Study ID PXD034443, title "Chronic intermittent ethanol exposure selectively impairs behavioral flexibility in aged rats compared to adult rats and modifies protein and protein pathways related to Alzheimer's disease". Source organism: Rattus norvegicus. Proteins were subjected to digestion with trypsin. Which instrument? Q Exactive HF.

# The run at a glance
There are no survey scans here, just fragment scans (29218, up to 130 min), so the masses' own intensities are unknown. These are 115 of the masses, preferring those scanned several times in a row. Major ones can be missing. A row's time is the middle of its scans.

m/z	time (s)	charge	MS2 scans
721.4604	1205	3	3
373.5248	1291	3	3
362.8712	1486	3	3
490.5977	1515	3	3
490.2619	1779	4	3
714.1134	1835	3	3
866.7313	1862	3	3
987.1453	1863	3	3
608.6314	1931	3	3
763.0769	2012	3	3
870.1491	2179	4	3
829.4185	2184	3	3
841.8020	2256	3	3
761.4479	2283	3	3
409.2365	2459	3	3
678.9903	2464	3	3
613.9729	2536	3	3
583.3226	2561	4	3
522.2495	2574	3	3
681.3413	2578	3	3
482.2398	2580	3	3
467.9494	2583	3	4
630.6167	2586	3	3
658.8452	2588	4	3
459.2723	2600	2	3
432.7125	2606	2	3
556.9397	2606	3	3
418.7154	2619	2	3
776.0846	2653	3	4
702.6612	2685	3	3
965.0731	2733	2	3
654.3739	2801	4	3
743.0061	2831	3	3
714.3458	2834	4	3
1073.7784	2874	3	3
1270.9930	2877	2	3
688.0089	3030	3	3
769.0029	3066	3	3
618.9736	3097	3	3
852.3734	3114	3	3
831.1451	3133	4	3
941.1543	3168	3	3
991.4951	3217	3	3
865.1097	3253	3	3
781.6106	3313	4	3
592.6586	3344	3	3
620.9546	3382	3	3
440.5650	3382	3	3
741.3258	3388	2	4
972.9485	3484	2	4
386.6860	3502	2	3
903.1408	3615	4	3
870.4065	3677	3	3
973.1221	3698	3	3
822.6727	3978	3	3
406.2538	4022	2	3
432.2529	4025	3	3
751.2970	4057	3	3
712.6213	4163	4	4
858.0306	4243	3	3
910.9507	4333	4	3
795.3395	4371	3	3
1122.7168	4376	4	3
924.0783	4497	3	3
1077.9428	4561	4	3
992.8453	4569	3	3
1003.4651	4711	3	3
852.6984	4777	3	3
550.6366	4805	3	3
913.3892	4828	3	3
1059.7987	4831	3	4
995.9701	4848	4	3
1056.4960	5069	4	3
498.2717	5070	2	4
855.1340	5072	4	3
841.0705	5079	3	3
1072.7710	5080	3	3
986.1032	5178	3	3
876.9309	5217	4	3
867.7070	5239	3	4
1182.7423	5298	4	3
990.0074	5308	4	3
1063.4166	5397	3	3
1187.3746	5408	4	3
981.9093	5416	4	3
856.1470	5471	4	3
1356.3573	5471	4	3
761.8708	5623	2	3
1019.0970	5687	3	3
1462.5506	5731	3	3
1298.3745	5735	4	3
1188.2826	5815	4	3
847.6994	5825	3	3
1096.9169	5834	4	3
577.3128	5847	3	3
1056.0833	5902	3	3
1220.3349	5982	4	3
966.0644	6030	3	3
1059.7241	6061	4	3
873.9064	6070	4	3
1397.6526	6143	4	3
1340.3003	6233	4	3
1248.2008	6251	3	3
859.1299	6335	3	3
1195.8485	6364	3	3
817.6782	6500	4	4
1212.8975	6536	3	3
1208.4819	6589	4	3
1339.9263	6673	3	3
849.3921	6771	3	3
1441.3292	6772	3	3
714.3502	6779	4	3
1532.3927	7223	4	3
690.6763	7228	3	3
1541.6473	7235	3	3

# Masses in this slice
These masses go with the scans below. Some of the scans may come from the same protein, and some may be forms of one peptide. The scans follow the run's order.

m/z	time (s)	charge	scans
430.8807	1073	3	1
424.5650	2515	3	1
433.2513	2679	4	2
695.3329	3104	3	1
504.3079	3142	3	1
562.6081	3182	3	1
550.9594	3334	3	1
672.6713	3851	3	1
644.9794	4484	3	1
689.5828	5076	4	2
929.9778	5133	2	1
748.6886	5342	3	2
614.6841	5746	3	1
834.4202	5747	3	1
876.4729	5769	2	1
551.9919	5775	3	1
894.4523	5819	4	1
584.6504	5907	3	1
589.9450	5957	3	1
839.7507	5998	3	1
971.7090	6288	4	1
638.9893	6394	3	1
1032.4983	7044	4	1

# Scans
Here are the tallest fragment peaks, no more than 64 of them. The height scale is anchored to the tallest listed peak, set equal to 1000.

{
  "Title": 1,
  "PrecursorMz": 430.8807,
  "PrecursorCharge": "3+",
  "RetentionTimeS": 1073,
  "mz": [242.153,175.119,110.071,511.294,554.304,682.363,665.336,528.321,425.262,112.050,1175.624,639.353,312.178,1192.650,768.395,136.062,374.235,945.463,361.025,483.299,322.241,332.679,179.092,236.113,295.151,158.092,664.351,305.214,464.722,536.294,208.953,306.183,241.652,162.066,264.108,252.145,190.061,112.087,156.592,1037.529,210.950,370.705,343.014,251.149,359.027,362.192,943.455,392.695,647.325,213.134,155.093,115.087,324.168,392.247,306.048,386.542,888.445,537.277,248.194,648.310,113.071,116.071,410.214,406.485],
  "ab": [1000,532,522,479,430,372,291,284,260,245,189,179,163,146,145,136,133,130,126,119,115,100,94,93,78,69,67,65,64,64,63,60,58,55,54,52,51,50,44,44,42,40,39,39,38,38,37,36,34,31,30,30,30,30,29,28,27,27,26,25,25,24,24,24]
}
Fragment ions: 175.119: y1; 312.178: y2; 156.592: y2++; 425.262: y3; 213.134: y3++; 554.304: y4; 682.363: y5; 410.214: y6++; 158.092: y1-NH3; 295.151: y2-NH3; 536.294: y4-H2O; 537.277: y4-NH3; 664.351: y5-H2O; 665.336: y5-NH3; 332.679: y5-H2O++; 511.294: b2-H3PO4; 639.353: b3-H3PO4; 768.395: b4-H3PO4; 251.149: int(LH); 110.071: immonium H; 112.087: immonium R-NH3; 305.214: intact tag
Candidate: (+304.21)-S(+79.97)HQELHR [firm]

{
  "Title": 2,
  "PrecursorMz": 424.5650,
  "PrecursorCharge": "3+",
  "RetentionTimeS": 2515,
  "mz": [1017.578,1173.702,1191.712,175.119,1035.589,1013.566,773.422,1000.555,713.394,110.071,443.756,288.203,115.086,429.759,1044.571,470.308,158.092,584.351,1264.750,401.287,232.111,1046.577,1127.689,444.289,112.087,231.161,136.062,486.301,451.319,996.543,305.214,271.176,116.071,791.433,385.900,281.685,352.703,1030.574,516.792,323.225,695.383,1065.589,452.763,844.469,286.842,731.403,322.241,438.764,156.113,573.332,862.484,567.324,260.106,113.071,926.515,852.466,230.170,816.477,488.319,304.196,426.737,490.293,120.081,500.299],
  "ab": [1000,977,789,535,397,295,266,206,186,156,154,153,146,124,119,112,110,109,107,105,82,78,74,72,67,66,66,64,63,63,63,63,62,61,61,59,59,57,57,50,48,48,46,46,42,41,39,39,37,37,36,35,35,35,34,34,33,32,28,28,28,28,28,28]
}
Fragment ions: 175.119: y1; 288.203: y2; 401.287: y3; 231.161: b1++; 352.703: b3++; 158.092: y1-NH3; 271.176: y2-NH3; 470.308: y4-H3PO4; 584.351: y5-H3PO4; 713.394: y6-H3PO4; 573.332: b2-NH3; 773.422: b4-H3PO4; 443.756: b5-H3PO4++; 500.299: b6-H3PO4++; 112.087: immonium R-NH3; 305.214: intact tag
Candidate: (+304.21)-RENS(+79.97)LLR [firm]

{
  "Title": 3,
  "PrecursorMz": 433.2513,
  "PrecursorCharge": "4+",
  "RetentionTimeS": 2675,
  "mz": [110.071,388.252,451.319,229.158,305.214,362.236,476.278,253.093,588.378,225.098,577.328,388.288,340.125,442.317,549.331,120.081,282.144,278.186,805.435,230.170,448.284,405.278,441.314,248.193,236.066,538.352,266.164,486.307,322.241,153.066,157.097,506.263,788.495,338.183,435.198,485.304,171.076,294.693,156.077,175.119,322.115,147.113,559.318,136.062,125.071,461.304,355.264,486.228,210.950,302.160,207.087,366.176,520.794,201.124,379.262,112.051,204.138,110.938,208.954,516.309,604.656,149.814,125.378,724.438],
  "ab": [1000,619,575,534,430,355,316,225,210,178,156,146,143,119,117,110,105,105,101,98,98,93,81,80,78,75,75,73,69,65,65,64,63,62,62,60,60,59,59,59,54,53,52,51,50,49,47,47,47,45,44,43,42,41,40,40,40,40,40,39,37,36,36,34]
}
Fragment ions: 451.319: y1; 588.378: y2; 294.693: y2++; 788.495: y4; 520.794: y6++; 362.236: b1; 476.278: b2; 577.328: b3; 805.435: b5; 559.318: b3-H2O; 506.263: b7-H2O++; 448.284: a2; 549.331: a3; 322.115: int(DHS-H2O); 338.183: int(HSL); 340.125: int(DHS); 366.176: int(LDH); 110.071: immonium H; 305.214: intact tag
Candidate: (+304.21)-GNTLDHSLHK(+304.21) [firm]

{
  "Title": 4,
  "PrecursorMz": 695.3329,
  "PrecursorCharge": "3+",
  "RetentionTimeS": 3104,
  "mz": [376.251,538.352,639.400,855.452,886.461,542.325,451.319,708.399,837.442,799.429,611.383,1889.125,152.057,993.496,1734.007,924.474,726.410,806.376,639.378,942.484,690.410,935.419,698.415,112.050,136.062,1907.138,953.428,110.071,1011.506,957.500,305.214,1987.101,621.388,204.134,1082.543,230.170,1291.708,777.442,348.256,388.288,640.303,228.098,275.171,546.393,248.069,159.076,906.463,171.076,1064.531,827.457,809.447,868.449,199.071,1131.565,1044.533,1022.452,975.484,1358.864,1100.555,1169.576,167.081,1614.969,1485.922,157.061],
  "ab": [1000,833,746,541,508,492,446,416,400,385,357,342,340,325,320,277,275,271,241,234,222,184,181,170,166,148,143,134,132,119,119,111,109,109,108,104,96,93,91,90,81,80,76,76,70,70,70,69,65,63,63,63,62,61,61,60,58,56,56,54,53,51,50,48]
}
Fragment ions: 451.319: y1; 538.352: y2; 639.400: y3; 799.429: y4; 886.461: y5; 957.500: y6; 1044.533: y7; 1131.565: y8; 376.251: b1; 640.303: b3; 953.428: b6; 621.388: y3-H2O; 868.449: y5-H2O; 542.325: b3-H3PO4; 639.378: b4-H3PO4; 726.410: b5-H3PO4; 806.376: b5-H2O; 855.452: b6-H3PO4; 935.419: b6-H2O; 942.484: b7-H3PO4; 1022.452: b7-H2O; 1100.555: b9-H3PO4; 348.256: a1; 159.076: int(SA); 248.069: int(SC(+57.02)); 305.214: intact tag
Candidate: (+304.21)-APS(+79.97)PSESSASC(+57.02)TSK(+304.21) [firm]

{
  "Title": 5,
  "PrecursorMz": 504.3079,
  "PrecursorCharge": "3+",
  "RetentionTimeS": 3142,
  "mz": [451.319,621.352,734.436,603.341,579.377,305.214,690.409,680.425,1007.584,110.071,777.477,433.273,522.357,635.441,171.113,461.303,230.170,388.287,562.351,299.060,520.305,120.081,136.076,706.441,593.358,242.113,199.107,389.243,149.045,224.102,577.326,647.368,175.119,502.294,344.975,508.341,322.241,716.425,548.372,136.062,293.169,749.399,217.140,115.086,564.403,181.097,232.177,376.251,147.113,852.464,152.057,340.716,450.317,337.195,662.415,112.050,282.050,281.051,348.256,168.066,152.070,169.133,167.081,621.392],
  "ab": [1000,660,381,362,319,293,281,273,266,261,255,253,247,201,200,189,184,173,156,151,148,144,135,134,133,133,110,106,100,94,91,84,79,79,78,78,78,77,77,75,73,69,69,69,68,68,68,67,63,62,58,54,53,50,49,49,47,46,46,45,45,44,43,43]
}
Fragment ions: 451.319: y1; 579.377: y2; 680.425: y3; 340.716: y3++; 777.477: y4; 389.243: y4++; 433.273: b1; 520.305: b2; 621.352: b3; 734.436: b4; 562.351: y2-NH3; 662.415: y3-H2O; 502.294: b2-H2O; 603.341: b3-H2O; 716.425: b4-H2O; 593.358: a3; 706.441: a4; 171.113: int(PT-CO); 181.097: int(PT-H2O); 199.107: int(PT); 305.214: intact tag
Candidate: (+304.21)-QSTLPTQK(+304.21) [firm]

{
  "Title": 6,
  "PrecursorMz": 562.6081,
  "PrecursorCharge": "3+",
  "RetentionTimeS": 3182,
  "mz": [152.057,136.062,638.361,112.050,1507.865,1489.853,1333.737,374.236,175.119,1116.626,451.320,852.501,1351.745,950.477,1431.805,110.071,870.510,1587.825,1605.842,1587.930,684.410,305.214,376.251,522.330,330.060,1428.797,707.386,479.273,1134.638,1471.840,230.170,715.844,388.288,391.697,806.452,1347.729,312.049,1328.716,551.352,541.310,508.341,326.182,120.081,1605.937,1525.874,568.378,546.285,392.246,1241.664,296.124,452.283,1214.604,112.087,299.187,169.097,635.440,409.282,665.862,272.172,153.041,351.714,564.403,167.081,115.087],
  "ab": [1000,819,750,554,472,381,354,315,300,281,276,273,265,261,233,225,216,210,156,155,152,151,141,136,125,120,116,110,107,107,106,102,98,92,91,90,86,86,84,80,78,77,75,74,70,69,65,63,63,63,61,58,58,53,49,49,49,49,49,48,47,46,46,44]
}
Fragment ions: 175.119: y1; 541.310: y5; 638.361: y6; 1214.604: y11; 391.697: b4++; 326.182: y3-NH3; 707.386: y7-H3PO4; 806.452: y8-H3PO4; 1116.626: y11-H3PO4; 684.410: b4-H3PO4; 392.246: b5-H3PO4++; 950.477: b6-H3PO4; 112.087: immonium R-NH3; 305.214: intact tag
Candidate: (+304.21)-S(+79.97)PGRVS(+79.97)PPTPAR [firm]

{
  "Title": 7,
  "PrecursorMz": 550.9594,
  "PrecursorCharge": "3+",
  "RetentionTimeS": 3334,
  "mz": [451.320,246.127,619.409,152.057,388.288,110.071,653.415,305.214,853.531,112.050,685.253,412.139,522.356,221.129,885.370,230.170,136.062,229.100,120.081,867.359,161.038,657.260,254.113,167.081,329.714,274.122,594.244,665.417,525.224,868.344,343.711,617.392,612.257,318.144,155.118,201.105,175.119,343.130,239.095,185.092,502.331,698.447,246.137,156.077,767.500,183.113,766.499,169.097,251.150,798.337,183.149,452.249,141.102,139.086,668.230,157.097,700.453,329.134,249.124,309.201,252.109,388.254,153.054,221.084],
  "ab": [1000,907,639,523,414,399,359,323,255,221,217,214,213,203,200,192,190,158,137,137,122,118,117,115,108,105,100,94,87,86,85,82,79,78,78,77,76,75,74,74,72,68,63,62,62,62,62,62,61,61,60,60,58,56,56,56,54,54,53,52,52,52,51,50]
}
Fragment ions: 451.320: y1; 653.415: y3; 766.499: y4; 853.531: y5; 274.122: b2; 685.253: b5; 343.130: b5++; 798.337: b6; 885.370: b7; 668.230: b5-NH3; 867.359: b7-H2O; 868.344: b7-NH3; 246.127: a2; 657.260: a5; 412.139: int(C(+57.02)NH); 525.224: int(IC(+57.02)NH); 110.071: immonium H; 305.214: intact tag
Candidate: C(+57.02)IC(+57.02)NHLSLTTK(+304.21) [firm]

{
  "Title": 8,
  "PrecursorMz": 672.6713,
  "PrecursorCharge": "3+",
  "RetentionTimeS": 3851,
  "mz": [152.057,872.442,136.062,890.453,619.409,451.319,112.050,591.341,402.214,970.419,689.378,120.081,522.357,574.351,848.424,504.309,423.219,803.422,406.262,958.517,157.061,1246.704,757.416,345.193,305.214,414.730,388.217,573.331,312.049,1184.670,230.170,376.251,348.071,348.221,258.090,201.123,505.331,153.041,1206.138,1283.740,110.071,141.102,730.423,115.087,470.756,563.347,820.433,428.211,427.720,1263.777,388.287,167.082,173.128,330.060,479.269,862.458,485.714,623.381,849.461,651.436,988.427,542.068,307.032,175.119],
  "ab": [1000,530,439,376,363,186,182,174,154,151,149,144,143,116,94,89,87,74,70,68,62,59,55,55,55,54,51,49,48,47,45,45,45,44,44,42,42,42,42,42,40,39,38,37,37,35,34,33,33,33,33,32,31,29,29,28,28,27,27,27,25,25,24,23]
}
Fragment ions: 451.319: y1; 522.357: y2; 619.409: y3; 849.461: y5; 376.251: b1; 504.309: b2; 591.341: b3; 848.424: b5; 505.331: y2-NH3; 573.331: b3-H2O; 563.347: a3; 820.433: a5; 120.081: immonium F; 305.214: intact tag
Candidate: (+304.21)-AQSPC(+57.02)FGDDDPAK(+304.21) [firm]

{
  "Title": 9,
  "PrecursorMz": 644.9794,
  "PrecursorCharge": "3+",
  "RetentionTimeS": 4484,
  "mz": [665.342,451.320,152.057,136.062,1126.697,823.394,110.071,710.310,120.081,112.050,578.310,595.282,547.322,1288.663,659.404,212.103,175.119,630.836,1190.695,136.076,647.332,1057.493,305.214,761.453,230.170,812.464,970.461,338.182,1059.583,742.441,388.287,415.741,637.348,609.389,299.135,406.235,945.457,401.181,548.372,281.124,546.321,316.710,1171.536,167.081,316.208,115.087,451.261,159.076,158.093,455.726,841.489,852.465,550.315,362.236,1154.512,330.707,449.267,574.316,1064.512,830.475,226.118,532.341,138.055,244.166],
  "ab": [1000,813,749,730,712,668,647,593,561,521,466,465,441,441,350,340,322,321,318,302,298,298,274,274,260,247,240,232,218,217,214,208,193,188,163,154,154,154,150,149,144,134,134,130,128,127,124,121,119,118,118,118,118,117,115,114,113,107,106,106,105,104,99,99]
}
Fragment ions: 175.119: y1; 338.182: y2; 595.282: y4; 710.310: y5; 823.394: y6; 970.461: y7; 1057.493: y8; 1171.536: y9; 362.236: b1; 449.267: b2; 578.310: b3; 665.342: b4; 158.093: y1-NH3; 1154.512: y9-NH3; 647.332: b4-H2O; 945.457: b7-H2O; 550.315: a3; 637.348: a4; 281.124: int(SPN-H2O); 299.135: int(SPN); 120.081: immonium F; 136.076: immonium Y; 305.214: intact tag
Candidate: (+304.21)-GSESPNSFLDQEYR [firm]

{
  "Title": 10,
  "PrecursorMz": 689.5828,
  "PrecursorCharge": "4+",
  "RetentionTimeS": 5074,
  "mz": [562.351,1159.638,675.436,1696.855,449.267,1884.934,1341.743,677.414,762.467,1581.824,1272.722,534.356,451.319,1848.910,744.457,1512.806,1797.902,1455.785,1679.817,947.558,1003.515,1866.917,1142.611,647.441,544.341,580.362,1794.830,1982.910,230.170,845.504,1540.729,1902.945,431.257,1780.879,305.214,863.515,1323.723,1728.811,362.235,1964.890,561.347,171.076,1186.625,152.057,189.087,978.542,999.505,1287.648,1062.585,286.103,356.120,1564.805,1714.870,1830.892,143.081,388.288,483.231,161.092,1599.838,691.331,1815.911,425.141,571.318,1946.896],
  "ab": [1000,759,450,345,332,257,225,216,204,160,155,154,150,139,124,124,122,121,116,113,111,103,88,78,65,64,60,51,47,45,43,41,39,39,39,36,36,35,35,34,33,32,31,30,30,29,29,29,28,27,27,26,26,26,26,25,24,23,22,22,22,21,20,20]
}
Fragment ions: 451.319: y1; 580.362: y2; 677.414: y3; 947.558: y5; 1062.585: y6; 1159.638: y7; 1272.722: y8; 362.235: b1; 449.267: b2; 562.351: b3; 675.436: b4; 762.467: b5; 863.515: b6; 978.542: b7; 1142.611: y7-NH3; 571.318: y7-H2O++; 1341.743: y9-H3PO4; 1455.785: y10-H3PO4; 1512.806: y11-H3PO4; 1679.817: y12-H3PO4; 1794.830: y13-H3PO4; 1982.910: y15-H3PO4; 431.257: b2-H2O; 544.341: b3-H2O; 744.457: b5-H2O; 845.504: b6-H2O; 534.356: a3; 647.441: a4; 161.092: int(ST-CO); 171.076: int(ST-H2O); 189.087: int(ST); 483.231: int(PDRN); 305.214: intact tag
Candidate: (+304.21)-GSLISTDS(+79.97)GNS(+79.97)LPDRNPEK(+304.21) [firm]

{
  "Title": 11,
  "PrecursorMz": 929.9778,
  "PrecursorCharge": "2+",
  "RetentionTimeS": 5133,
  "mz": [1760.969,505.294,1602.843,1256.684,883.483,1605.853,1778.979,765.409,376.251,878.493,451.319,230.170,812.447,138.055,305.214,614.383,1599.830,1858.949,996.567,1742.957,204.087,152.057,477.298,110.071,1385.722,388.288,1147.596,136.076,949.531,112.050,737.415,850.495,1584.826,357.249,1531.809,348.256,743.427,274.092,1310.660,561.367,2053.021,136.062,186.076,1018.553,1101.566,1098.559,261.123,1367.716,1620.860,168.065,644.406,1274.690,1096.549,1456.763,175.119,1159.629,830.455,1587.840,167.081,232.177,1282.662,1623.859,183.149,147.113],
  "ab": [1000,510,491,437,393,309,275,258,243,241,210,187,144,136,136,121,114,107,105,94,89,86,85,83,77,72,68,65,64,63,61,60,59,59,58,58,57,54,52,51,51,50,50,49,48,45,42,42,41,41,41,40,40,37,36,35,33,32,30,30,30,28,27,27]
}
Fragment ions: 451.319: y1; 614.383: y2; 743.427: y3; 376.251: b1; 505.294: b2; 765.409: b4; 878.493: b5; 949.531: b6; 812.447: y4-H3PO4; 883.483: y5-H3PO4; 996.567: y6-H3PO4; 1159.629: y7-H3PO4; 1256.684: y8-H3PO4; 1385.722: y9-H3PO4; 1018.553: b7-H3PO4; 1147.596: b8-H3PO4; 1310.660: b9-H3PO4; 348.256: a1; 477.298: a2; 737.415: a4; 850.495: a5; 1858.949: parent; 261.123: int(PY); 136.076: immonium Y; 305.214: intact tag
Candidate: (+304.21)-AEPYIAS(+79.97)EYK(+304.21) [firm]

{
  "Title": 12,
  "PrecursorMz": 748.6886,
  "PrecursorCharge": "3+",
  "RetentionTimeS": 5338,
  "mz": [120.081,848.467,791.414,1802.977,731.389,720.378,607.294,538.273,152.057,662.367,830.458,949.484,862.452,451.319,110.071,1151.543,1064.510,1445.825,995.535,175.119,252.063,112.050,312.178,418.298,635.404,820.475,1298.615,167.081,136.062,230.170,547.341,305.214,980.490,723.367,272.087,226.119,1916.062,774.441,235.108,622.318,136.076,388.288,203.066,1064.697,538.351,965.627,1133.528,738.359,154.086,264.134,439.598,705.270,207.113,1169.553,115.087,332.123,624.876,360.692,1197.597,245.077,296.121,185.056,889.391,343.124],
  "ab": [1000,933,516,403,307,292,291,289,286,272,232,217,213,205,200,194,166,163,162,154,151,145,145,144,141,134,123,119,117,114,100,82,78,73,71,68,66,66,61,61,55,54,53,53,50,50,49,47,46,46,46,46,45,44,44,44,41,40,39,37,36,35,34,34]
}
Fragment ions: 175.119: y1; 312.178: y2; 538.273: y4; 705.270: y5; 889.391: y7; 418.298: b1; 547.341: b2; 662.367: b3; 848.467: b5; 995.535: b6; 1197.597: b8; 607.294: y5-H3PO4; 720.378: y6-H3PO4; 360.692: y6-H3PO4++; 791.414: y7-H3PO4; 862.452: y8-H3PO4; 949.484: y9-H3PO4; 1064.510: y10-H3PO4; 1151.543: y11-H3PO4; 1298.615: y12-H3PO4; 731.389: b4-H2O; 830.458: b5-H2O; 820.475: a5; 185.056: int(DS-H2O); 203.066: int(DS); 207.113: int(FS-CO); 235.108: int(FS); 245.077: int(ED); 110.071: immonium H; 120.081: immonium F; 305.214: intact tag
Candidate: (+304.21)-LEDSVFSDSAAIS(+79.97)PEHR [firm]

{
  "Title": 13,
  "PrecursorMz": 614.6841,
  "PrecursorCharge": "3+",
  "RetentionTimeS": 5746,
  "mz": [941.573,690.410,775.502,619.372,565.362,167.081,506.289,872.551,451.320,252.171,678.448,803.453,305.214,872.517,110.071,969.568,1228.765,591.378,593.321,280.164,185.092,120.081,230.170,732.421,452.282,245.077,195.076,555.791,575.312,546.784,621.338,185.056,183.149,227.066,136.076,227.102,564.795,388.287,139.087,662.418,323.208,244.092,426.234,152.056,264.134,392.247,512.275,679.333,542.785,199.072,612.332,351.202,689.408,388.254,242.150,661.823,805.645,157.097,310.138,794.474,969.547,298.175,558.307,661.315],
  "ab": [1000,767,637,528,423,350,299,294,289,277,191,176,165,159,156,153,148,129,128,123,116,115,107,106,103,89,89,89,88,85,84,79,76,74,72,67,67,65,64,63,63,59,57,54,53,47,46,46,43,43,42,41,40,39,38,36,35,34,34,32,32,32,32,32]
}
Fragment ions: 451.320: y1; 565.362: y2; 678.448: y3; 775.502: y4; 388.254: y4++; 872.551: y5; 392.247: b1; 506.289: b2; 619.372: b3; 690.410: b4; 941.573: y6-H3PO4; 872.517: b6-H3PO4; 969.568: b7-H3PO4; 591.378: a3; 662.418: a4; 305.214: intact tag
Candidate: (+304.21)-SNLALS(+79.97)PPLNK(+304.21) [firm]

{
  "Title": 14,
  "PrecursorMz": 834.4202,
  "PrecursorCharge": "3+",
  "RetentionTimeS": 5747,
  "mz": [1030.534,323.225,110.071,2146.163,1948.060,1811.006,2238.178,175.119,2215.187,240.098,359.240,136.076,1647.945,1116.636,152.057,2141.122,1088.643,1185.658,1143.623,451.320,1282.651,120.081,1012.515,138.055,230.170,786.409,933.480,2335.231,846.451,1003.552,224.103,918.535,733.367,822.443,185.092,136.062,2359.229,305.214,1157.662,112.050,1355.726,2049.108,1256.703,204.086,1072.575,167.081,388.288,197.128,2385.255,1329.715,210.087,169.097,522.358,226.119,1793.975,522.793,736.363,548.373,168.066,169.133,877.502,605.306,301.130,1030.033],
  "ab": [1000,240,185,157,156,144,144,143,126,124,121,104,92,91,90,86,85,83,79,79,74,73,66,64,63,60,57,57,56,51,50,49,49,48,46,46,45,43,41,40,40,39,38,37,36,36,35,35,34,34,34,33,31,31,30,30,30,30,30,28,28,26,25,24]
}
Fragment ions: 175.119: y1; 359.240: y3; 605.306: y5; 733.367: y6; 846.451: y7; 933.480: y8; 1030.534: y9; 1143.623: y10; 1256.703: y11; 736.363: b10++; 1012.515: y9-H2O; 110.071: immonium H; 136.076: immonium Y; 305.214: intact tag
Candidate: (+304.21)-STS(+79.97)PTHYSLLPSLQMDALR [speculative]; (+304.21)-STSPTHY(+79.97)SLLPSLQMDALR [speculative]; (+304.21)-S(+79.97)TSPTHYSLLPSLQMDALR [speculative]; (+304.21)-STSPTHYS(+79.97)LLPSLQMDALR [speculative]
The site of the modification is ambiguous.

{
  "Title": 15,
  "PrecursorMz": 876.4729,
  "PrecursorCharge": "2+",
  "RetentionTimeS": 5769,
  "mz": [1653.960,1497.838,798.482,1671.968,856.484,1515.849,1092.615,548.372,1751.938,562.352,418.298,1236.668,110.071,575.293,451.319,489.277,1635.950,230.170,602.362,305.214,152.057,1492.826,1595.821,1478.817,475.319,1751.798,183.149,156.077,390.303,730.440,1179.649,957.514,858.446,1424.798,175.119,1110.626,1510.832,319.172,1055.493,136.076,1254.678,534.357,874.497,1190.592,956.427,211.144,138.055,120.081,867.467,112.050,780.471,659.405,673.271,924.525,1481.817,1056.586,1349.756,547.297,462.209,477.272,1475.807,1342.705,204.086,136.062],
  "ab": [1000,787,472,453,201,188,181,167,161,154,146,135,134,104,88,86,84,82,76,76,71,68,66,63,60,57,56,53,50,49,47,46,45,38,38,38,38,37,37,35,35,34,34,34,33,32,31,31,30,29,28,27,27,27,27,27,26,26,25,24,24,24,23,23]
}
Fragment ions: 175.119: y1; 319.172: y3; 489.277: y5; 602.362: y6; 798.482: y8; 1190.592: y12; 418.298: b1; 475.319: b2; 562.352: b3; 659.405: b4; 730.440: b5; 780.471: y8-H2O; 924.525: y10-H3PO4; 1092.615: y12-H3PO4; 1179.649: y13-H3PO4; 1236.668: y14-H3PO4; 856.484: b7-H3PO4; 390.303: a1; 534.357: a3; 867.467: parent-H2O++; 1751.938: parent; 305.214: intact tag
Candidate: (+304.21)-LGSPAGS(+79.97)PVLGISGR [firm]

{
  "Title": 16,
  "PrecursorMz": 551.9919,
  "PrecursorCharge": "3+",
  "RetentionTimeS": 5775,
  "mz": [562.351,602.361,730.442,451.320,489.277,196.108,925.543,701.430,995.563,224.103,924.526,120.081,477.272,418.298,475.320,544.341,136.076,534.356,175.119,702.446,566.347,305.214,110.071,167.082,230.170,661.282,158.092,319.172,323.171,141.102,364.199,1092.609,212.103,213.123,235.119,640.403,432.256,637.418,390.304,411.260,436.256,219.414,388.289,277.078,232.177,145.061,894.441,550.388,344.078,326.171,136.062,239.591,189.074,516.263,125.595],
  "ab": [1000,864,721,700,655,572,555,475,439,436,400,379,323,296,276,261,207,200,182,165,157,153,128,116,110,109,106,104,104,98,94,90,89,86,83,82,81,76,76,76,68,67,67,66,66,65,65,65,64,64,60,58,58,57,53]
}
Compared with scan 15, this peptide measures about 97.98 Da lighter. Recurring here: scan 15's b1, b2, b3, b5, y1, y3, y5 and y6. Shifted by that mass: scan 15's y12 to 1092.609.
Fragment ions: 175.119: y1; 319.172: y3; 432.256: y4; 489.277: y5; 602.361: y6; 701.430: y7; 924.526: y10; 995.563: y11; 1092.609: y12; 418.298: b1; 475.320: b2; 562.351: b3; 730.442: b5; 158.092: y1-NH3; 544.341: b3-H2O; 390.304: a1; 534.356: a3; 702.446: a5; 145.061: int(GS); 167.082: int(S(-18.01)P); 224.103: int(GS(-18.01)P); 323.171: int(GS(-18.01)PV); 305.214: intact tag
Candidate: (+304.21)-LGSPAGS(-18.01)PVLGISGR [good]

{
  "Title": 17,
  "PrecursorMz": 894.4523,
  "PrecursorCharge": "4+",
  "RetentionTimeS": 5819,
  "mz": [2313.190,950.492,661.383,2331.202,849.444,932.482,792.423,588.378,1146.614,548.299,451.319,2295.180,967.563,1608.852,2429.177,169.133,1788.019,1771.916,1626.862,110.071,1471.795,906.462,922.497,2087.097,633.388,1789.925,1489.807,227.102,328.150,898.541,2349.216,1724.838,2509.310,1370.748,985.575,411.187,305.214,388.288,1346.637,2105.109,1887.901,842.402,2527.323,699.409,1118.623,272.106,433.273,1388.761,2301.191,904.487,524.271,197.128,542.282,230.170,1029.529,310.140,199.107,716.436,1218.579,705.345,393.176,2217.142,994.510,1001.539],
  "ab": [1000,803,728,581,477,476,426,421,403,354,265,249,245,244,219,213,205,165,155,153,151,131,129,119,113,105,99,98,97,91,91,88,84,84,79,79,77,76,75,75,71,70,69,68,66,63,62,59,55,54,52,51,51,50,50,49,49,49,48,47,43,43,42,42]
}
Fragment ions: 451.319: y1; 588.378: y2; 716.436: y3; 542.282: y6++; 1724.838: y11; 1887.901: y12; 2429.177: y17; 433.273: b1; 548.299: b2; 661.383: b3; 792.423: b4; 849.444: b5; 950.492: b6; 1146.614: b8; 994.510: b15++; 699.409: y3-NH3; 898.541: y5-H3PO4; 985.575: y6-H3PO4; 1388.761: y9-H3PO4; 1489.807: y10-H3PO4; 1626.862: y11-H3PO4; 1789.925: y12-H3PO4; 2105.109: y15-H3PO4; 2331.202: y17-H3PO4; 2527.323: y19-H3PO4; 932.482: b6-H2O; 1029.529: b7-H2O; 633.388: a3; 922.497: a6; 1118.623: a8; 169.133: int(PV-CO); 197.128: int(PV); 199.107: int(TP); 227.102: int(PE); 310.140: int(PET-H2O); 328.150: int(PET); 524.271: int(PVPET); 705.345: int(PETTLY); 110.071: immonium H; 305.214: intact tag
Candidate: (+304.21)-QDIMGTPVPETTLYHTFQQSS(+79.97)LQHK(+304.21) [good]; (+304.21)-QDIMGTPVPETTLYHTFQQS(+79.97)SLQHK(+304.21) [speculative]
The site of the modification is ambiguous.

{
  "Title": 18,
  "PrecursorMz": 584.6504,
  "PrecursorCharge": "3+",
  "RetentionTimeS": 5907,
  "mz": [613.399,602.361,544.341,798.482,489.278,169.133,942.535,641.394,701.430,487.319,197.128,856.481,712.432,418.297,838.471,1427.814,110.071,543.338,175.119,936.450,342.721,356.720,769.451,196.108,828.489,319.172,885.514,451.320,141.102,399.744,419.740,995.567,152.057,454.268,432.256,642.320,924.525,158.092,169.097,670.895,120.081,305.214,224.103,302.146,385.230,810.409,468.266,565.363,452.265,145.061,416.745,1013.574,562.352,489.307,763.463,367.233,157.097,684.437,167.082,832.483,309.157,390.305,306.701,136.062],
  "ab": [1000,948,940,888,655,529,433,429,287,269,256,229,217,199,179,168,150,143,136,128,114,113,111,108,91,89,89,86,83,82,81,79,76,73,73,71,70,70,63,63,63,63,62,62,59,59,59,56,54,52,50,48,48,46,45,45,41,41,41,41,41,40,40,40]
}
The same neutral mass as scan 15, at another charge, but 2 min later. A modification may sit on another residue here, which would move the fragments between the two sites. The peaks in common include scan 15's b1, y1, y3, y5, y6 and y8.
Fragment ions: 175.119: y1; 319.172: y3; 432.256: y4; 489.278: y5; 602.361: y6; 701.430: y7; 798.482: y8; 399.744: y8++; 885.514: y9; 942.535: y10; 1013.574: y11; 418.297: b1; 642.320: b3; 810.409: b5; 158.092: y1-NH3; 302.146: y3-NH3; 924.525: y10-H2O; 995.567: y11-H2O; 544.341: b3-H3PO4; 641.394: b4-H3PO4; 712.432: b5-H3PO4; 769.451: b6-H3PO4; 856.481: b7-H3PO4; 936.450: b7-H2O; 390.305: a1; 141.102: int(PA-CO); 145.061: int(GS); 169.097: int(PA); 169.133: int(PV-CO); 197.128: int(PV); 367.233: int(PVLG); 305.214: intact tag
Candidate: (+304.21)-LGS(+79.97)PAGSPVLGISGR [firm]

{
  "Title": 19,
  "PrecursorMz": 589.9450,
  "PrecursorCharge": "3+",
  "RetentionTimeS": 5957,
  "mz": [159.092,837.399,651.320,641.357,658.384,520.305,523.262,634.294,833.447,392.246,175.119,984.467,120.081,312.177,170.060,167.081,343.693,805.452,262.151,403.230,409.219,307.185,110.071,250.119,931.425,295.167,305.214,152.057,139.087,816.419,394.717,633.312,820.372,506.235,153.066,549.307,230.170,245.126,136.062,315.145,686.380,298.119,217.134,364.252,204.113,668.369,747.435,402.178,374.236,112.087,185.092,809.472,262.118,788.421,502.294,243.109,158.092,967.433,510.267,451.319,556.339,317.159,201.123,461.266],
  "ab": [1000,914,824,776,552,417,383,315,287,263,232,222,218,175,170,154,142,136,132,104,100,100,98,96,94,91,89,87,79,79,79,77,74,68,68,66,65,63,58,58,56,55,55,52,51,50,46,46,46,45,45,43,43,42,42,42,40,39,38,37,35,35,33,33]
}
Fragment ions: 175.119: y1; 262.151: y2; 409.219: y3; 523.262: y4; 651.320: y5; 837.399: y6; 984.467: y7; 392.246: b1; 520.305: b2; 931.425: b5; 158.092: y1-NH3; 245.126: y2-NH3; 506.235: y4-NH3; 633.312: y5-H2O; 634.294: y5-NH3; 317.159: y5-H2O++; 820.372: y6-NH3; 967.433: y7-NH3; 502.294: b2-H2O; 686.380: b4-H3PO4; 833.447: b5-H3PO4; 364.252: a1; 243.109: int(QN); 262.118: int(NF); 315.145: int(WQ); 112.087: immonium R-NH3; 120.081: immonium F; 159.092: immonium W; 305.214: intact tag
Candidate: (+304.21)-SQS(+79.97)PFWQNFSR [firm]

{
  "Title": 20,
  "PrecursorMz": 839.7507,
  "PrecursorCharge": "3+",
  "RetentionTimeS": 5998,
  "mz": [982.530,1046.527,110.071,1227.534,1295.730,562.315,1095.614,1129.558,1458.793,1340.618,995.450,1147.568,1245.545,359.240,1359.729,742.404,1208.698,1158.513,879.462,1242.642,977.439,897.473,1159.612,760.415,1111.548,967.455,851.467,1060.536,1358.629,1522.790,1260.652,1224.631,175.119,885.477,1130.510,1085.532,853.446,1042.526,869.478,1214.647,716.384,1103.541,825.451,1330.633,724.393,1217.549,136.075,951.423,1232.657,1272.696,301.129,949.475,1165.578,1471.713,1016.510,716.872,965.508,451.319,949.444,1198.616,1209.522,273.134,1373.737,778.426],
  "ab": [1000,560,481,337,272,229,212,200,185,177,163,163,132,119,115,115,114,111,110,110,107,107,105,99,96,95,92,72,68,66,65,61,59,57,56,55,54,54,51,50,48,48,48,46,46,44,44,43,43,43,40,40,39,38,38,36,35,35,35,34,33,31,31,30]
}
Fragment ions: 175.119: y1; 359.240: y3; 949.475: y8; 1046.527: y9; 1159.612: y10; 1272.696: y11; 1359.729: y12; 1522.790: y13; 995.450: b6; 1158.513: b7; 1245.545: b8; 1358.629: b9; 1471.713: b10; 885.477: y8-CH4SO; 982.530: y9-CH4SO; 1095.614: y10-CH4SO; 1208.698: y11-CH4SO; 1295.730: y12-CH4SO; 1458.793: y13-CH4SO; 562.315: b3-H3PO4; 760.415: b5-H3PO4; 897.473: b6-H3PO4; 977.439: b6-H2O; 1060.536: b7-H3PO4; 1147.568: b8-H3PO4; 1227.534: b8-H2O; 1260.652: b9-H3PO4; 1340.618: b9-H2O; 1373.737: b10-H3PO4; 967.455: a6; 1217.549: a8; 1330.633: a9; 273.134: int(HY-CO); 301.129: int(HY); 110.071: immonium H; 136.075: immonium Y
Candidate: (+304.21)-STS(+79.97)PTHYSLLPSLQM(+15.99)DALR [fair]; (+304.21)-ST(+79.97)SPTHYSLLPSLQM(+15.99)DALR [speculative]; (+304.21)-S(+79.97)TSPTHYSLLPSLQM(+15.99)DALR [speculative]
The site of the modification is ambiguous.

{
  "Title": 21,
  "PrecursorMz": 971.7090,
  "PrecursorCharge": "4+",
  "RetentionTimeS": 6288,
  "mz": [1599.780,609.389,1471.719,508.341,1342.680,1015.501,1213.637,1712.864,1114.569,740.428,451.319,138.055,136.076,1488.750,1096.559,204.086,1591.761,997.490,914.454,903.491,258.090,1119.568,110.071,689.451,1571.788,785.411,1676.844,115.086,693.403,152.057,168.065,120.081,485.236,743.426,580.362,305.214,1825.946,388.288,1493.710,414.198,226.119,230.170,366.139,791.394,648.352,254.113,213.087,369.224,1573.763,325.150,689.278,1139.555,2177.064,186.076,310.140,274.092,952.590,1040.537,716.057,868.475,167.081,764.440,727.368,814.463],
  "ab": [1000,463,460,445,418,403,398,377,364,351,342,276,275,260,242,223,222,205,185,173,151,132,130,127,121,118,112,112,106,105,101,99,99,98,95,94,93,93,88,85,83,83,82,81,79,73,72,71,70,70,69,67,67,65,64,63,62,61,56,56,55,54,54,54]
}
Fragment ions: 451.319: y1; 508.341: y2; 609.389: y3; 740.428: y4; 903.491: y5; 1119.568: y7; 1591.761: y11; 648.352: b3; 785.411: b4; 914.454: b5; 1015.501: b6; 1114.569: b7; 1213.637: b8; 1342.680: b9; 1471.719: b10; 1599.780: b11; 1712.864: b12; 1825.946: b13; 1573.763: y11-H2O; 997.490: b6-H2O; 1096.559: b7-H2O; 791.394: b11-H2O++; 1571.788: a11; 213.087: int(PD); 310.140: int(PPD); 414.198: int(IGEN); 689.278: int(PPDYSE); 110.071: immonium H; 136.076: immonium Y; 305.214: intact tag
Candidate: (+304.21)-DIDHETVVEEQIIGENS(+79.97)PPDYSEYMTGK(+304.21) [firm]

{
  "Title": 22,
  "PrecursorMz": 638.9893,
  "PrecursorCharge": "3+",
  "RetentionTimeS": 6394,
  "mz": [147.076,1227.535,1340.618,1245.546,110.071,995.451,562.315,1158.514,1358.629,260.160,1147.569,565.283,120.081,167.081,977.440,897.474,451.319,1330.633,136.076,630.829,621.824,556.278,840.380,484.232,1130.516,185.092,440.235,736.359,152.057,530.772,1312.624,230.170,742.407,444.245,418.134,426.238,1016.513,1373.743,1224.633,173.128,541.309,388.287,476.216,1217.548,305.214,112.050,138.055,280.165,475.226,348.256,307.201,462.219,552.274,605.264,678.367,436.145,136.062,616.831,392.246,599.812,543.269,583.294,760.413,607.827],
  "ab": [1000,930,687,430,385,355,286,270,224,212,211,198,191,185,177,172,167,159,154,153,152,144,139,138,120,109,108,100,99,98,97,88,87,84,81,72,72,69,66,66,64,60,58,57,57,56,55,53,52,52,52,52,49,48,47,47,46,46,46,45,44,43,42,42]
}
Fragment ions: 147.076: y1; 260.160: y2; 444.245: y4; 392.246: b1; 995.451: b6; 1158.514: b7; 1245.546: b8; 1358.629: b9; 736.359: b10++; 426.238: y4-H2O; 562.315: b3-H3PO4; 760.413: b5-H3PO4; 840.380: b5-H2O; 897.474: b6-H3PO4; 977.440: b6-H2O; 530.772: b7-H3PO4++; 1147.569: b8-H3PO4; 1227.535: b8-H2O; 1340.618: b9-H2O; 630.829: b9-H3PO4++; 1373.743: b10-H3PO4; 1130.516: a7; 1217.548: a8; 1330.633: a9; 167.081: int(PS-H2O); 185.092: int(PS); 110.071: immonium H; 136.076: immonium Y; 305.214: intact tag
Candidate: (+304.21)-STS(+79.97)PTHYSLLPSLQ [good]; (+304.21)-ST(+79.97)SPTHYSLLPSLQ [speculative]
The site of the modification is ambiguous.

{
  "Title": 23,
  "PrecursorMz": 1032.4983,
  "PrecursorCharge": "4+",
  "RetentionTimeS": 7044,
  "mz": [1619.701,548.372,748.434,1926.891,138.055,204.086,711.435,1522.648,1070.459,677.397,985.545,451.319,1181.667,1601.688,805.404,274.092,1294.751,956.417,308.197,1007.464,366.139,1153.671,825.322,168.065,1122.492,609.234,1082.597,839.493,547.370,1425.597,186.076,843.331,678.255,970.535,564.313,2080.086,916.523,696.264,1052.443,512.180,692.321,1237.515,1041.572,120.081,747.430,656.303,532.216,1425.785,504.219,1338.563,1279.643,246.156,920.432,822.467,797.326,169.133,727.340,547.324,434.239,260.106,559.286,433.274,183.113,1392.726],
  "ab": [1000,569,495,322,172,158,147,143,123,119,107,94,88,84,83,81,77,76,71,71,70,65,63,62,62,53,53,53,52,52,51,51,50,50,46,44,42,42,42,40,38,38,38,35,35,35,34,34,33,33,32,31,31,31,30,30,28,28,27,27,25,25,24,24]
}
Fragment ions: 451.319: y1; 548.372: y2; 711.435: y3; 839.493: y4; 970.535: y5; 1041.572: y6; 2080.086: y16; 433.274: b1; 564.313: b2; 677.397: b3; 748.434: b4; 916.523: b6; 1279.643: b9; 1392.726: b10; 822.467: y4-NH3; 985.545: b7-H3PO4; 1082.597: b8-H3PO4; 1181.667: b9-H3PO4; 1294.751: b10-H3PO4; 1425.785: b11-H3PO4; 532.216: int(PAS(+79.97)PV); 656.303: int(PPAFQD); 120.081: immonium F
Candidate: (+304.21)-QMLAPAS(+79.97)PVLMN(+0.98)GGQS(+79.97)PPAFQDALQAAMQYPK(+304.21) [fair]

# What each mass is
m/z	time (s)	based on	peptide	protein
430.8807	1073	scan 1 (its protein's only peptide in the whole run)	(+304.21)-S(+79.97)HQELHR	Fam107a (rests on one peptide)
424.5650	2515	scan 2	(+304.21)-RENS(+79.97)LLR	Cnksr2
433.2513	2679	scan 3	(+304.21)-GNTLDHSLHK(+304.21)	Dock9
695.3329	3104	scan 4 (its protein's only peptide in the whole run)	(+304.21)-APS(+79.97)PSESSASC(+57.02)TSK(+304.21)	Rnf214 (rests on one peptide)
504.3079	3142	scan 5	(+304.21)-QSTLPTQK(+304.21)	Cnksr2
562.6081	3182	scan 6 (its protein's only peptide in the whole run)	(+304.21)-S(+79.97)PGRVS(+79.97)PPTPAR	Kat8 (rests on one peptide)
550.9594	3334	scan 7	C(+57.02)IC(+57.02)NHLSLTTK(+304.21)	Scrn1
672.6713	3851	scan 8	(+304.21)-AQSPC(+57.02)FGDDDPAK(+304.21)	Scrn1
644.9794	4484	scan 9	(+304.21)-GSESPNSFLDQEYR	Cnksr2
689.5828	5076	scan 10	(+304.21)-GSLISTDS(+79.97)GNS(+79.97)LPDRNPEK(+304.21)	Dock9
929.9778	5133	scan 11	(+304.21)-AEPYIAS(+79.97)EYK(+304.21)	Dock9
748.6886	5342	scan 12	(+304.21)-LEDSVFSDSAAIS(+79.97)PEHR	Cnksr2
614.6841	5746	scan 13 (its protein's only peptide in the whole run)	(+304.21)-SNLALS(+79.97)PPLNK(+304.21)	Ift22 (rests on one peptide)
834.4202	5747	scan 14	(+304.21)-STS(+79.97)PTHYSLLPSLQMDALR (site uncertain)	Cnksr2
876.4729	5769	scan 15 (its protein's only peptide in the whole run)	(+304.21)-LGSPAGS(+79.97)PVLGISGR	Dgkq (rests on one peptide)
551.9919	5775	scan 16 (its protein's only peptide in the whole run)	(+304.21)-LGSPAGS(-18.01)PVLGISGR	Dgkq (rests on one peptide)
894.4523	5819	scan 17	(+304.21)-QDIMGTPVPETTLYHTFQQSS(+79.97)LQHK(+304.21) (site uncertain)	Cnksr2
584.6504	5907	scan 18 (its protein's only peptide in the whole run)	(+304.21)-LGS(+79.97)PAGSPVLGISGR	Dgkq (rests on one peptide)
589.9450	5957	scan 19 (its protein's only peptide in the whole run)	(+304.21)-SQS(+79.97)PFWQNFSR	Arhgef9 (rests on one peptide)
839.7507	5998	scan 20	(+304.21)-STS(+79.97)PTHYSLLPSLQM(+15.99)DALR (site uncertain)	Cnksr2
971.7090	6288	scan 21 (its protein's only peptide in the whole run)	(+304.21)-DIDHETVVEEQIIGENS(+79.97)PPDYSEYMTGK(+304.21)	Yy1 (rests on one peptide)
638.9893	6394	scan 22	(+304.21)-STS(+79.97)PTHYSLLPSLQ (site uncertain)	Cnksr2
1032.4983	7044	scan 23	(+304.21)-QMLAPAS(+79.97)PVLMN(+0.98)GGQS(+79.97)PPAFQDALQAAMQYPK(+304.21) (uncertain)	Dock9, if the peptide is right

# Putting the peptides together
- Scans 2, 5, 9, 12, 14, 17, 20 and 22: 7 peptides of Connector enhancer of kinase suppressor of ras 2 (Cnksr2, Q9Z1T4). These scans cover residues 387-400, 464-470, 503-546, 789-805 and 807-814 of its 1032 residues.
- Scans 3, 10 and 11: 3 peptides of Dedicator of cytokinesis 9 (Dock9, F1LSM8). These scans cover residues 918-927, 1212-1221 and 1251-1269 of its 2116 residues. Scan 23 may belong here too.
- Scans 7 and 8: 2 peptides of Secernin-1 (Scrn1, Q6AY84). These scans cover residues 186-196 and 320-332 of its 414 residues.